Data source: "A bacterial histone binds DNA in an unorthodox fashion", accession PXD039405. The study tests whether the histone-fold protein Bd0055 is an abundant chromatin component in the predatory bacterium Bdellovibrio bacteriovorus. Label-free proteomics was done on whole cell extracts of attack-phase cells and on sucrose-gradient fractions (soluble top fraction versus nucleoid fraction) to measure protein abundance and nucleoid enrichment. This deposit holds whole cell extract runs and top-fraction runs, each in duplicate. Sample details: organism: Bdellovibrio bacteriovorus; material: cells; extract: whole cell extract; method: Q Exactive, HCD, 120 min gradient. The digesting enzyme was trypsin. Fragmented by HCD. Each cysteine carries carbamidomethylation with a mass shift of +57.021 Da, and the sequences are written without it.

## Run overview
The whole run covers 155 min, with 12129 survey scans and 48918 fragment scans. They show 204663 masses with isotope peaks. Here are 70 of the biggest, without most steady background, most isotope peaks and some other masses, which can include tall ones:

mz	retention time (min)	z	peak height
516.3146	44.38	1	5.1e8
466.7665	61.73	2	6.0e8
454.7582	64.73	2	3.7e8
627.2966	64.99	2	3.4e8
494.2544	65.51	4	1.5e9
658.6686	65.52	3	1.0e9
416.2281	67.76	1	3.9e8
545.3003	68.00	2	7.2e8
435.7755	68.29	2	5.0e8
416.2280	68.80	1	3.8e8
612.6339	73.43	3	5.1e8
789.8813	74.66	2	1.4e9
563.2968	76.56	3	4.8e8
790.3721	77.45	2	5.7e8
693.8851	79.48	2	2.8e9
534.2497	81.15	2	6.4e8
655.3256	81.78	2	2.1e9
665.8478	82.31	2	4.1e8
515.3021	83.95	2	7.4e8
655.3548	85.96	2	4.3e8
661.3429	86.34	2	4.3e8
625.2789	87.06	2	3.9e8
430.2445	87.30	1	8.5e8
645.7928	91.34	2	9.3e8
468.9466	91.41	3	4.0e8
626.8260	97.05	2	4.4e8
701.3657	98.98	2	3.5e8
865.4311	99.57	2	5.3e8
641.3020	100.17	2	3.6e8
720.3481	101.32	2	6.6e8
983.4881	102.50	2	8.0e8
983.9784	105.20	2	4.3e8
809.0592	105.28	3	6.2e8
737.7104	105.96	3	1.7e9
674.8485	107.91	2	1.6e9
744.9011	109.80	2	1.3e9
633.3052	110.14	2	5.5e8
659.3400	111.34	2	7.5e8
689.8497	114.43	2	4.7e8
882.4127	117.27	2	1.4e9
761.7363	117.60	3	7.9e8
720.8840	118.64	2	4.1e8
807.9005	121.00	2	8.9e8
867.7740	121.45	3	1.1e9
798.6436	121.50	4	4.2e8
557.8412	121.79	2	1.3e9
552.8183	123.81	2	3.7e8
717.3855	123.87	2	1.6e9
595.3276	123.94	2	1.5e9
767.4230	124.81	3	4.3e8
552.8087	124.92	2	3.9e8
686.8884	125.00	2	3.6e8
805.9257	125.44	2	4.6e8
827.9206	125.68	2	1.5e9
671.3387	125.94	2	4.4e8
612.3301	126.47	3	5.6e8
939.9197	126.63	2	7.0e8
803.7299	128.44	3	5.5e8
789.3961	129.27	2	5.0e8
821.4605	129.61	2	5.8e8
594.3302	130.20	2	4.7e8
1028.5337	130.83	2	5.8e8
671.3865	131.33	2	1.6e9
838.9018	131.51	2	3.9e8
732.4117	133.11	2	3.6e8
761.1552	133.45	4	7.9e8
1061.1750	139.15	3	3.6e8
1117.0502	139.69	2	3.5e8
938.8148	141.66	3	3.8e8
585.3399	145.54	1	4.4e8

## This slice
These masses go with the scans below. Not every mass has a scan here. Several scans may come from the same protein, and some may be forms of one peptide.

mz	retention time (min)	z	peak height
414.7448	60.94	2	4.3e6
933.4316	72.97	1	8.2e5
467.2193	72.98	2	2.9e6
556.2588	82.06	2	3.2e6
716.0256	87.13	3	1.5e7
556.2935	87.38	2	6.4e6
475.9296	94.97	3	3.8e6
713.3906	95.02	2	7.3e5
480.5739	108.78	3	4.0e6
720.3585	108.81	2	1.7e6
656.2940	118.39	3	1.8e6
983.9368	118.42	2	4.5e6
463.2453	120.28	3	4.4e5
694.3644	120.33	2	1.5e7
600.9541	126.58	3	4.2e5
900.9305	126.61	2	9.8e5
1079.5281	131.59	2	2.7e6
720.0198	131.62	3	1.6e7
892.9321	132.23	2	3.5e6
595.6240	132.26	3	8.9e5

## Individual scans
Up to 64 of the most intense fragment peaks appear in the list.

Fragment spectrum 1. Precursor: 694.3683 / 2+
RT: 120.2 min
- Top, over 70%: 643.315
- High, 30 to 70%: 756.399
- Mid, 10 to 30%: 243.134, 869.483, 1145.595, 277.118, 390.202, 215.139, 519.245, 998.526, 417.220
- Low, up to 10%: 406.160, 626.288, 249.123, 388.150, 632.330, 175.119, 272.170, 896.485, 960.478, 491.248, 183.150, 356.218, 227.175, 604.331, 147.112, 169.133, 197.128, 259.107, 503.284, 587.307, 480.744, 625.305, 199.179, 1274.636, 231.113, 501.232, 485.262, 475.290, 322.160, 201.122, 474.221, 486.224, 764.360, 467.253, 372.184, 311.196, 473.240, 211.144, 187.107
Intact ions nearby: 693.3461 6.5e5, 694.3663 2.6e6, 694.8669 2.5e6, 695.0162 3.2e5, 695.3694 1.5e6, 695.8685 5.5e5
Top hit: IEFELLPEGANR (confidence 0.90)
Source protein: Putative transferase (Bd3156, Q6MIJ9)
Fragment annotation: y6 (643.315); y7 (756.399); b2 (243.134); y8 (869.483); y10 (1145.595); internal EF (277.118); b3 (390.202); a2 (215.139); b4 (519.245); y9 (998.526); y4 (417.220); internal EFE (406.160); y6-NH3 (626.288); internal EF-CO (249.123); internal EFE-H2O (388.150); b5 (632.330); y1 (175.119); y9-NH3++ (491.248); internal LP-CO (183.150); internal ELL (356.218); internal LL (227.175); a5 (604.331); internal EF-H2O (259.107); internal FELL (503.284); y6-H2O (625.305); internal LL-CO (199.179); y11 (1274.636); b4-H2O (501.232); y6++ (322.160); internal LP (211.144)

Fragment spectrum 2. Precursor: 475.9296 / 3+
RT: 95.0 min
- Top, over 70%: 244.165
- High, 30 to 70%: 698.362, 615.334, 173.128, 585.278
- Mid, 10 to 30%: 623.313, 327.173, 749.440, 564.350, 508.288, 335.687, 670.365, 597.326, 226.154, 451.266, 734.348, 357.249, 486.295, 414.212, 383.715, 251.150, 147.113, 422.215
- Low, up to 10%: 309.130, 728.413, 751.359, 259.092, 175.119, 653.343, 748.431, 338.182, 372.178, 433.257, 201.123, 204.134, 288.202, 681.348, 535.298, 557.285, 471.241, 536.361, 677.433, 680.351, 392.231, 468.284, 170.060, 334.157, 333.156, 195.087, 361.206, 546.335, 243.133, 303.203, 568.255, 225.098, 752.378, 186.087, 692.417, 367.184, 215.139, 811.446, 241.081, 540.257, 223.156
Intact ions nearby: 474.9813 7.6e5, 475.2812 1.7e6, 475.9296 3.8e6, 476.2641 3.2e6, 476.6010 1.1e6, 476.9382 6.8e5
Top hit: YLHGNLLEELPK (confidence 0.99)
Source protein: Putative transferase (Bd3156, Q6MIJ9)
Fragment annotation: y2 (244.165); b6 (698.362); y5 (615.334); b5 (585.278); a6 (670.365); y5-H2O (597.326); y2-H2O (226.154); y3 (357.249); y4 (486.295); b3 (414.212); internal LH (251.150); y1 (147.113); internal LHGN (422.215); internal HGN (309.130); y6 (728.413); internal EE (259.092); internal LEE (372.178); a5 (557.285); b6-H2O (680.351); y4-H2O (468.284); internal HG (195.087); internal LE (243.133); b5-NH3 (568.255); internal LE-CO (215.139); b7 (811.446); internal EE-H2O (241.081); internal LH-CO (223.156)

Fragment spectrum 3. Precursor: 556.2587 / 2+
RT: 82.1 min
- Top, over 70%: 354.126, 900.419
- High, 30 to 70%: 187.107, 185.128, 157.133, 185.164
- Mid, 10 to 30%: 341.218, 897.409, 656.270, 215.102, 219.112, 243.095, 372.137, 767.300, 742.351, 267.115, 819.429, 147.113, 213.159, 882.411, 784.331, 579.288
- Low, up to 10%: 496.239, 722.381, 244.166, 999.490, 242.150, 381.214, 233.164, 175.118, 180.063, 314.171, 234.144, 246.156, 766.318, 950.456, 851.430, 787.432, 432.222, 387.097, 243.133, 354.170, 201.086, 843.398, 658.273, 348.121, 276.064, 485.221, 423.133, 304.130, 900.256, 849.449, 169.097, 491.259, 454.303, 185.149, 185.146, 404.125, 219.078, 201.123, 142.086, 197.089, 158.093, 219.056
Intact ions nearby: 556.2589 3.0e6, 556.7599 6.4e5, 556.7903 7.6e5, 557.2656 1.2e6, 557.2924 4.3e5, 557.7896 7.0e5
Top hit: DVLQCDFSK (confidence 0.99)
Source protein: Putative transferase (Bd3156, Q6MIJ9)
Fragment annotation: a2 (187.107); internal VLQ (341.218); y7 (897.409); y5 (656.270); b2 (215.102); y6-NH3 (767.300); y1 (147.113); y6 (784.331); y4 (496.239); y3 (381.214); y2 (234.144); y6-H2O (766.318); internal CDF (423.133); internal QCD (404.125); b2-H2O (197.089)
Likely interfering peptide: LVGTYFGEAR (2+), giving y1 (175.118); b2 (213.159); y2 (246.156); y4 (432.222); y5 (579.288); y6 (742.351); y7 (843.398); y8 (900.419); y9 (999.490)

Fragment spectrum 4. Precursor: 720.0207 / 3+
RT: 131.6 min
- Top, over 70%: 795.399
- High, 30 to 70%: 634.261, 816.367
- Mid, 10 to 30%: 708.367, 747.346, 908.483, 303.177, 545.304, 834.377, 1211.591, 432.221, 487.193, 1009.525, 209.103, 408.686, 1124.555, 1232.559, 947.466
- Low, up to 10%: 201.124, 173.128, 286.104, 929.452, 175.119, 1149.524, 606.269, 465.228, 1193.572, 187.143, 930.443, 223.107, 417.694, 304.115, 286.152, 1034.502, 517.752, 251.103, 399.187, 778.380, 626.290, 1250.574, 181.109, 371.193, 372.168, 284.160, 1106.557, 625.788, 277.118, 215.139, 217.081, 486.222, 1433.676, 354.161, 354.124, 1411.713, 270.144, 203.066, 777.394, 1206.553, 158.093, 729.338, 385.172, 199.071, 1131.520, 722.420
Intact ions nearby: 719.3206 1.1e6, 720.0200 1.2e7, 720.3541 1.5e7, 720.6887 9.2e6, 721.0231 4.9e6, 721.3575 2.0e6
Top hit: HAYDFISLSDTISYLEQR (confidence 0.99)
Source protein: Putative transferase (Bd3156, Q6MIJ9)
Fragment annotation: y6 (795.399); b5 (634.261); b7-H2O (816.367); y5 (708.367); b6 (747.346); y7 (908.483); y2 (303.177); y4 (545.304); b7 (834.377); y10 (1211.591); y3 (432.221); b4 (487.193); y8 (1009.525); b2 (209.103); b7-H2O++ (408.686); y9 (1124.555); b11-H2O (1232.559); b8 (947.466); internal IS (201.124); internal IS-CO (173.128); internal SDT-H2O (286.104); b8-H2O (929.452); y1 (175.119); b10 (1149.524); a5 (606.269); b8-H2O++ (465.228); y10-H2O (1193.572); internal TI-CO (187.143); internal SY-CO (223.107); b7++ (417.694); internal SDT (304.115); y2-NH3 (286.152); b9 (1034.502); b9++ (517.752); internal SY (251.103); y6-NH3 (778.380); b11++ M+1 (626.290); b11 (1250.574); a2 (181.109); internal LEQ (371.193); b3 (372.168); y9-H2O (1106.557); b11++ (625.788); internal TI (215.139); internal DT (217.081); b3-H2O (354.161); y12 (1411.713); internal SD (203.066); y6-H2O (777.394); y1-NH3 (158.093); b6-H2O (729.338); internal DT-H2O (199.071); b10-H2O (1131.520)

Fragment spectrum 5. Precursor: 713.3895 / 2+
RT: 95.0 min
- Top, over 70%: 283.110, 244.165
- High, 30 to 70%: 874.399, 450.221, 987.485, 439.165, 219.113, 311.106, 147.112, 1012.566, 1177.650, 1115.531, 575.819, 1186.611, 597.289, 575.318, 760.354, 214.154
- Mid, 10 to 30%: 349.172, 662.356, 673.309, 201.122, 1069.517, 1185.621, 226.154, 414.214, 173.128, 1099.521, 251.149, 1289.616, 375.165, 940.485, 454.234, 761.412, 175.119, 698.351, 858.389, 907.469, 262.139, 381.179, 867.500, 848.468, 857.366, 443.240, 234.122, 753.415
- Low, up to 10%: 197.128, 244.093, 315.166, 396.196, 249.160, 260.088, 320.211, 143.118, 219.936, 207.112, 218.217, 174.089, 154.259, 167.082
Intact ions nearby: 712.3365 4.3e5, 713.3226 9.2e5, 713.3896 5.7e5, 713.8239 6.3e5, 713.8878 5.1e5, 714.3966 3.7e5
Same neutral mass as scan 2, at another charge and at about the same time. Shared peaks include scan 2's b3, y1 and y2.
Top hit: YLHGNLLEELPK (confidence 0.99)
Source protein: Putative transferase (Bd3156, Q6MIJ9)
Fragment annotation: y2 (244.165); y1 (147.112); y9 (1012.566); y10++ M+1 (575.819); y10++ (575.318); b9 (1069.517); y2-H2O (226.154); b3 (414.214); b8 (940.485); a2 (249.160)
Likely interfering peptide: M[Oxidation]YQINYFTSDK (2+), giving y2 (262.139); b2 (311.106); y3 (349.172); b3 (439.165); y4 (450.221); y5 (597.289); y6 (760.354); y9 (1115.531)

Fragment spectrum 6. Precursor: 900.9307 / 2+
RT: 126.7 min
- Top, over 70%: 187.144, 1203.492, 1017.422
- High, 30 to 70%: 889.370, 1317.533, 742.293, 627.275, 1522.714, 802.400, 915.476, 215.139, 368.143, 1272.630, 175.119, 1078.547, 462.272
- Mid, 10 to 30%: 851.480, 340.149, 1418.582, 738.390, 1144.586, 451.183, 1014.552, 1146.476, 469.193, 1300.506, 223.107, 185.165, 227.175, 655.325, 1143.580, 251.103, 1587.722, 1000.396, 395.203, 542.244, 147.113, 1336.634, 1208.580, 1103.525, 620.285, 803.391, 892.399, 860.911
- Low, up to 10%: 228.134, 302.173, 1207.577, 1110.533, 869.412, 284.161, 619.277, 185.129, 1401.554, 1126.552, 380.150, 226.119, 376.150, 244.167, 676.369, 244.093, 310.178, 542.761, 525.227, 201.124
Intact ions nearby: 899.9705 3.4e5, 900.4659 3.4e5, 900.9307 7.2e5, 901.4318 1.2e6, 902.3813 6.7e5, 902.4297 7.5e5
Top hit: TLSYEEYLFLM[Oxidation]GYR (confidence 0.99)
Source protein: Putative transferase (Bd3156, Q6MIJ9)
Fragment annotation: a2 (187.144); y6 (802.400); y7 (915.476); b2 (215.139); y10-CH4SO (1272.630); y1 (175.119); y8 (1078.547); y7-CH4SO (851.480); y6-CH4SO (738.390); y5 (655.325); y9-CH4SO (1143.580); y3 (395.203); y4 (542.244); y10 (1336.634); y9 M+1 (1208.580); parent-NH3++ (892.399); b3 (302.173); y9 (1207.577); b3-H2O (284.161)

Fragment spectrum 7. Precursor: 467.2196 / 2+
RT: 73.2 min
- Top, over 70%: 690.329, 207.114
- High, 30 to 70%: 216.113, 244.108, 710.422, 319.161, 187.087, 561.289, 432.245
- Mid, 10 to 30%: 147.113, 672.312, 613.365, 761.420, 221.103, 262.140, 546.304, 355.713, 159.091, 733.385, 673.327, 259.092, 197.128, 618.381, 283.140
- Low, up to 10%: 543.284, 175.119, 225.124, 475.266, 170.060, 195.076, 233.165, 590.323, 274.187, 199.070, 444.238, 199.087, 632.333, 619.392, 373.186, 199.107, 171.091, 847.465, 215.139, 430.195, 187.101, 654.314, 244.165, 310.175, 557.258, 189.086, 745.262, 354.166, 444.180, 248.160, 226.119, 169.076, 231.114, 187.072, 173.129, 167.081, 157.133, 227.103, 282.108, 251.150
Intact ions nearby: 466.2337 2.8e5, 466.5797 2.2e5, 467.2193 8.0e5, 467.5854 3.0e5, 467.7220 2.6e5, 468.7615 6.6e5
Top hit: GWEELGDK (confidence 0.99)
Source protein: Putative transferase (Bd3156, Q6MIJ9)
Fragment annotation: y6 (690.329); a2 (216.113); b2 (244.108); y3 (319.161); y5 (561.289); y4 (432.245); y1 (147.113); y2 (262.140); imm W (159.091); internal EE (259.092); y7-NH3++ (430.195)

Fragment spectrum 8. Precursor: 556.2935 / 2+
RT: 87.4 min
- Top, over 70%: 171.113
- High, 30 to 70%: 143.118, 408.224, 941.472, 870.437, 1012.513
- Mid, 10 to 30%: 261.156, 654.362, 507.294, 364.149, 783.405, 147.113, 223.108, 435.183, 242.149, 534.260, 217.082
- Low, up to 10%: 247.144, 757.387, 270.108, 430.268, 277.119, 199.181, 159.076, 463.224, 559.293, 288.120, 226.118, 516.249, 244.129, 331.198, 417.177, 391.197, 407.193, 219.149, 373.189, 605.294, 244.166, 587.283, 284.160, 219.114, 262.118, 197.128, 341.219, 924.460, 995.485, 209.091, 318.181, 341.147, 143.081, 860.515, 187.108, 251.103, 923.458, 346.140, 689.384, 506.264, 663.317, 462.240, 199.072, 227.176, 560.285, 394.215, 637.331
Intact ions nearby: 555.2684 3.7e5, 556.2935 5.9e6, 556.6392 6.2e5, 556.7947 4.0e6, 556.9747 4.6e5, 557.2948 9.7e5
Top hit: VAASEFVFNK (confidence 0.99)
Source protein: Putative transferase (Bd3156, Q6MIJ9)
Fragment annotation: b2 (171.113); a2 (143.118); y3 (408.224); y8 (941.472); y7 (870.437); y9 (1012.513); y2 (261.156); y5 (654.362); y4 (507.294); internal SEF (364.149); y6 (783.405); y1 (147.113); b3 (242.149); internal SE (217.082); internal FV (247.144); internal ASE-H2O (270.108); internal EF (277.119); internal AS (159.076); internal ASE (288.120); y2-NH3 (244.129); y3-NH3 (391.197); internal FV-CO (219.149); b6 (605.294); b6-H2O (587.283); internal FN (262.118); y9-NH3 (995.485); internal AA (143.081); y8-H2O (923.458); internal SEF-H2O (346.140); y8-H2O++ (462.240); internal SE-H2O (199.072); internal FVF (394.215); y5-NH3 (637.331)

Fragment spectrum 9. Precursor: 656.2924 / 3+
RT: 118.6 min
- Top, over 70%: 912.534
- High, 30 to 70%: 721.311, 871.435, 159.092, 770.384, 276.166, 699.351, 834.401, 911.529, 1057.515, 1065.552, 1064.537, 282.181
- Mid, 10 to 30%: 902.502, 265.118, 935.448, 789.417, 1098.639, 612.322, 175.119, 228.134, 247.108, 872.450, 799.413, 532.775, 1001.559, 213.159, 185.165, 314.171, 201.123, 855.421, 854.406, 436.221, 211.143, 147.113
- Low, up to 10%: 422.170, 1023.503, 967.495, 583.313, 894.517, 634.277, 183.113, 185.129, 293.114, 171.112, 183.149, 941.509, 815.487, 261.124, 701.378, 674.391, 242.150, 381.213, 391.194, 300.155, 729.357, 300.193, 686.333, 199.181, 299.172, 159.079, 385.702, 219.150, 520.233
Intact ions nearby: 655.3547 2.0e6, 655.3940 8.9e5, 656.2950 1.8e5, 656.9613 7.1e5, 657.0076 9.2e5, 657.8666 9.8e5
Top hit: EYFSDLNYTLSNEDTR (confidence 0.99)
Source protein: Putative transferase (Bd3156, Q6MIJ9)
Fragment annotation: y6 (721.311); y2 (276.166); y7 (834.401); a2 (265.118); y8 (935.448); y1 (175.119); b3-H2O (422.170); y5 (634.277); b2 (293.114); y3 (391.194); y4 (520.233)
Likely interfering peptide: LPTSITDALWTASGGHVSR (3+), giving b2 (211.143); y6 (612.322); y7 (699.351); y9 (871.435); y10 (1057.515)

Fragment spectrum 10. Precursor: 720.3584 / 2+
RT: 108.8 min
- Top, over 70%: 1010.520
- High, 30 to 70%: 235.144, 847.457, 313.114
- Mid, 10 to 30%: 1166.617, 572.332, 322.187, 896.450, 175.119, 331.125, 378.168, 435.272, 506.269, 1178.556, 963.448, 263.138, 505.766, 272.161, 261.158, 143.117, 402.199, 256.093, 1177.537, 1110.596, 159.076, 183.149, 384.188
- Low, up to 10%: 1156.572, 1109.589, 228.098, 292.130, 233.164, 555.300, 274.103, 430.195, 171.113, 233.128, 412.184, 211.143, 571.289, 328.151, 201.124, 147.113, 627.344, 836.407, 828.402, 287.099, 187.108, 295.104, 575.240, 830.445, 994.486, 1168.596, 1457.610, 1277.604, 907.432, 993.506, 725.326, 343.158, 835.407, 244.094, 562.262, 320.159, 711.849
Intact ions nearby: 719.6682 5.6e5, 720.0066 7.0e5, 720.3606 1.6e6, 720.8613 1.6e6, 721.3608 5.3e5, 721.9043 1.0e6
Top hit: DGTGVYQFHIFR (confidence 0.99)
Source protein: Putative transferase (Bd3156, Q6MIJ9)
Fragment annotation: y7 (1010.520); internal VY-CO (235.144); y6 (847.457); b4-H2O (313.114); y9 (1166.617); y4 (572.332); y2 (322.187); y1 (175.119); b4 (331.125); y3 (435.272); internal VY (263.138); y7++ (505.766); internal IF (261.158); a5 (402.199); b3-H2O (256.093); y8 M+1 (1110.596); internal GT (159.076); y8 (1109.589); internal YQ (292.130); internal IF-CO (233.164); y8++ (555.300); b3 (274.103); b5 (430.195); b5-H2O (412.184); b6-H2O (575.240); internal GVY (320.159); parent-NH3++ (711.849)

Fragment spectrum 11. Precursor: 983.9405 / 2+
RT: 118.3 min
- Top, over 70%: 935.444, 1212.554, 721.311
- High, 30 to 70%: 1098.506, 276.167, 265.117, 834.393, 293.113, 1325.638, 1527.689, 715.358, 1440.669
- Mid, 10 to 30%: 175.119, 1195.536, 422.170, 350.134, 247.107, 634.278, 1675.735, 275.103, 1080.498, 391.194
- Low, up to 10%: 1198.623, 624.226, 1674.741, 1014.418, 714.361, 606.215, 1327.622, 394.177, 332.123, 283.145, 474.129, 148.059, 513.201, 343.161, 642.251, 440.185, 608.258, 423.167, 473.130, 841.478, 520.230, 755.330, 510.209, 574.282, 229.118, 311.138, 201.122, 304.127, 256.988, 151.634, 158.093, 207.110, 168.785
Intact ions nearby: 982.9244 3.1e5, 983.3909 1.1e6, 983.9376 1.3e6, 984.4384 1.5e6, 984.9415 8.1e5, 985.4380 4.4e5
The same neutral mass as scan 9, at another charge and at about the same time. Recurring here: scan 9's y1, y2, y3, y4, y5, y6, y7 and y8.
Top hit: EYFSDLNYTLSNEDTR (confidence 0.99)
Source protein: Putative transferase (Bd3156, Q6MIJ9)
Fragment annotation: y8 (935.444); y10 (1212.554); y6 (721.311); y9 (1098.506); y2 (276.167); a2 (265.117); y7 (834.393); b2 (293.113); y11 (1325.638); y13 (1527.689); y12 (1440.669); y1 (175.119); y10-NH3 (1195.536); b3-H2O (422.170); internal FSD (350.134); y5 (634.278); y14 M+1 (1675.735); b2-H2O (275.103); y9-H2O (1080.498); y3 (391.194); b5-H2O (624.226); y14 (1674.741); b8-H2O (1014.418); internal FSD-H2O (332.123); internal YF-CO (283.145); internal YFSD (513.201); internal DLN (343.161); b5 (642.251); b3 (440.185); y4 (520.230); b6 (755.330); internal DL (229.118); internal YF (311.138); internal LS (201.122); y1-NH3 (158.093)

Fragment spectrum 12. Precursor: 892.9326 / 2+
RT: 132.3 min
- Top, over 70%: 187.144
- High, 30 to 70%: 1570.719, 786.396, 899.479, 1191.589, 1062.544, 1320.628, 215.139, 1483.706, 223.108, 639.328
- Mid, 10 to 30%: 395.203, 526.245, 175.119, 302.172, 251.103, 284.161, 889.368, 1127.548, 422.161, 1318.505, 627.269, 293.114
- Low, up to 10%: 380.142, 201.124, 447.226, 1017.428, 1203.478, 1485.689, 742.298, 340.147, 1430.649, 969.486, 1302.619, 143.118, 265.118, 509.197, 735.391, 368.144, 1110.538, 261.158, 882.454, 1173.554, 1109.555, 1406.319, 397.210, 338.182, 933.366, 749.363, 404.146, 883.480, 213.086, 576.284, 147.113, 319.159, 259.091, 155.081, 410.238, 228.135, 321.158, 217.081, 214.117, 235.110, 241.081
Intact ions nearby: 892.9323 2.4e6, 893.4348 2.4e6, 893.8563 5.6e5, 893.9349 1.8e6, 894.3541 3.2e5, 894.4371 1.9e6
Compared with scan 6, the neutral mass is about 16.00 Da lighter. Recurring here: that scan's b2, b3, y1 and y3. Shifted by that mass: that scan's y4 to 526.245, y5 to 639.328, y6 to 786.396, y7 to 899.479, y8 to 1062.544.
Top hit: TLSYEEYLFLMGYR (confidence 0.99)
Source protein: Putative transferase (Bd3156, Q6MIJ9)
Fragment annotation: a2 (187.144); y12 (1570.719); y6 (786.396); y7 (899.479); y9 (1191.589); y8 (1062.544); y10 (1320.628); b2 (215.139); y11 (1483.706); internal SY-CO (223.108); y5 (639.328); y3 (395.203); y4 (526.245); y1 (175.119); b3 (302.172); internal SY (251.103); b3-H2O (284.161); internal YE (293.114); internal LS (201.124); b4-H2O (447.226); y10-H2O (1302.619); internal YE-CO (265.118); internal LF (261.158); y7-NH3 (882.454); y2 (338.182); internal EE (259.091); y2-NH3 (321.158); internal EE-H2O (241.081)

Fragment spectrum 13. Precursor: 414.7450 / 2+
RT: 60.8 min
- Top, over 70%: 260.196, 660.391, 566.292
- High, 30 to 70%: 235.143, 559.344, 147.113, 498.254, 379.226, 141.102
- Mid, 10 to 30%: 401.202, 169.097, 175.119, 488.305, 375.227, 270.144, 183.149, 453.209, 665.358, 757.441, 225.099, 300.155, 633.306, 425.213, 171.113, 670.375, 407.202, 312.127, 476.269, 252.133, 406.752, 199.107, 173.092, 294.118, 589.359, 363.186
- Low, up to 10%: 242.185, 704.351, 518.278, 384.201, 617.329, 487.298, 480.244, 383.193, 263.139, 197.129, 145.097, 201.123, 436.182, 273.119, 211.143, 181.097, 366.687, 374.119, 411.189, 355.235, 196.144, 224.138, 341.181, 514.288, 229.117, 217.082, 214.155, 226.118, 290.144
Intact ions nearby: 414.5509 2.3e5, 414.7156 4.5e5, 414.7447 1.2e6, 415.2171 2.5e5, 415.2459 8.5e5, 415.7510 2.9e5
Top hit: APTAIDLK (confidence 0.99)
Source protein: Putative transferase (Bd3156, Q6MIJ9)
Fragment annotation: y2 (260.196); y6 (660.391); y5 (559.344); y1 (147.113); internal PTAID (498.254); y7++ (379.226); a2 (141.102); internal TAID (401.202); b2 (169.097); y4 (488.305); y3 (375.227); b3 (270.144); y7 (757.441); internal AID (300.155); internal PT-CO (171.113); b3-H2O (252.133); internal PT (199.107); internal TA (173.092); y2-H2O (242.185); internal TA-CO (145.097); internal ID-CO (201.123); internal PT-H2O (181.097); b4 (341.181); internal ID (229.117)

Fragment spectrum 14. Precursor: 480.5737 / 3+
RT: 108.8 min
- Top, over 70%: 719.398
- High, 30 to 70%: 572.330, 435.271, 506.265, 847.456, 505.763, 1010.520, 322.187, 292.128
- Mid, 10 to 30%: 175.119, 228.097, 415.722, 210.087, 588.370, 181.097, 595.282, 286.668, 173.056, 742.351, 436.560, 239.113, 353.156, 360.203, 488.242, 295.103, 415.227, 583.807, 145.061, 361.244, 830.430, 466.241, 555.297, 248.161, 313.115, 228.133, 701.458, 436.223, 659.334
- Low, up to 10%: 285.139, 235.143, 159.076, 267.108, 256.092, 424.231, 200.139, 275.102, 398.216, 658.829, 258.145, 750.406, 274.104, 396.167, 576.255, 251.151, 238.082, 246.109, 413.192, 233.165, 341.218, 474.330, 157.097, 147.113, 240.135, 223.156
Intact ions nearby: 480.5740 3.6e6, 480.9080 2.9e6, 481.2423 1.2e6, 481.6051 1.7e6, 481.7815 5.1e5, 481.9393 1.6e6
The same neutral mass as scan 10, at another charge and at about the same time. The peaks in common include scan 10's y1, y2, y3, y4, y6, y7, y7++ and y8++.
Top hit: DGTGVYQFHIFR (confidence 0.99)
Source protein: Putative transferase (Bd3156, Q6MIJ9)
Fragment annotation: y5 (719.398); y4 (572.330); y3 (435.271); y7++ M+1 (506.265); y6 (847.456); y7++ (505.763); y7 (1010.520); y2 (322.187); internal YQ (292.128); y1 (175.119); y6-NH3++ (415.722); y4++ (286.668); b2 (173.056); y5++ (360.203); y9++ (583.807); a2 (145.061); y6-NH3 (830.430); y8++ (555.297); b4-H2O (313.115); internal GT (159.076); b3-H2O (256.092); y6++ (424.231); internal FHI (398.216); internal TGV (258.145); b3 (274.104); internal YQFH (576.255); internal HI (251.151); a3 (246.109); internal QFH (413.192); internal GV (157.097); internal TGV-H2O (240.135); internal HI-CO (223.156)

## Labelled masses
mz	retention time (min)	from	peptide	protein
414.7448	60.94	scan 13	APTAIDLK	Putative transferase (Q6MIJ9)
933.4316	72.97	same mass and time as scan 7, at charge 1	GWEELGDK	Putative transferase (Q6MIJ9)
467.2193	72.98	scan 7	GWEELGDK	Putative transferase (Q6MIJ9)
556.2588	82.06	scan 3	DVLQCDFSK	Putative transferase (Q6MIJ9)
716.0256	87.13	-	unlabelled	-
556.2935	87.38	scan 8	VAASEFVFNK	Putative transferase (Q6MIJ9)
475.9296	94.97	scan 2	YLHGNLLEELPK	Putative transferase (Q6MIJ9)
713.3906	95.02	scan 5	YLHGNLLEELPK	Putative transferase (Q6MIJ9)
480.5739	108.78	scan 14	DGTGVYQFHIFR	Putative transferase (Q6MIJ9)
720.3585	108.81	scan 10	DGTGVYQFHIFR	Putative transferase (Q6MIJ9)
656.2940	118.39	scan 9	EYFSDLNYTLSNEDTR	Putative transferase (Q6MIJ9)
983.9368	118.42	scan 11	EYFSDLNYTLSNEDTR	Putative transferase (Q6MIJ9)
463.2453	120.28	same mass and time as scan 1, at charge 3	IEFELLPEGANR	Putative transferase (Q6MIJ9)
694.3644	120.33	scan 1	IEFELLPEGANR	Putative transferase (Q6MIJ9)
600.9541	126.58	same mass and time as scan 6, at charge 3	TLSYEEYLFLM[Oxidation]GYR	Putative transferase (Q6MIJ9)
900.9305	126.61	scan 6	TLSYEEYLFLM[Oxidation]GYR	Putative transferase (Q6MIJ9)
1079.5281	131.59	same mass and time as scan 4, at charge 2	HAYDFISLSDTISYLEQR	Putative transferase (Q6MIJ9)
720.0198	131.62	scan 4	HAYDFISLSDTISYLEQR	Putative transferase (Q6MIJ9)
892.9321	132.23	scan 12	TLSYEEYLFLMGYR	Putative transferase (Q6MIJ9)
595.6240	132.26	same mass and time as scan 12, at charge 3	TLSYEEYLFLMGYR	Putative transferase (Q6MIJ9)

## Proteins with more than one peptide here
- Scans 1, 2, 3, 4, 5, 6, 7, 8, 9, 10, 11, 12, 13 and 14: 10 peptides of Putative transferase (Bd3156, Q6MIJ9). These scans cover residues 4-31, 75-88, 149-157, 186-195, 273-302, 329-344 and 352-363 of its 367 residues.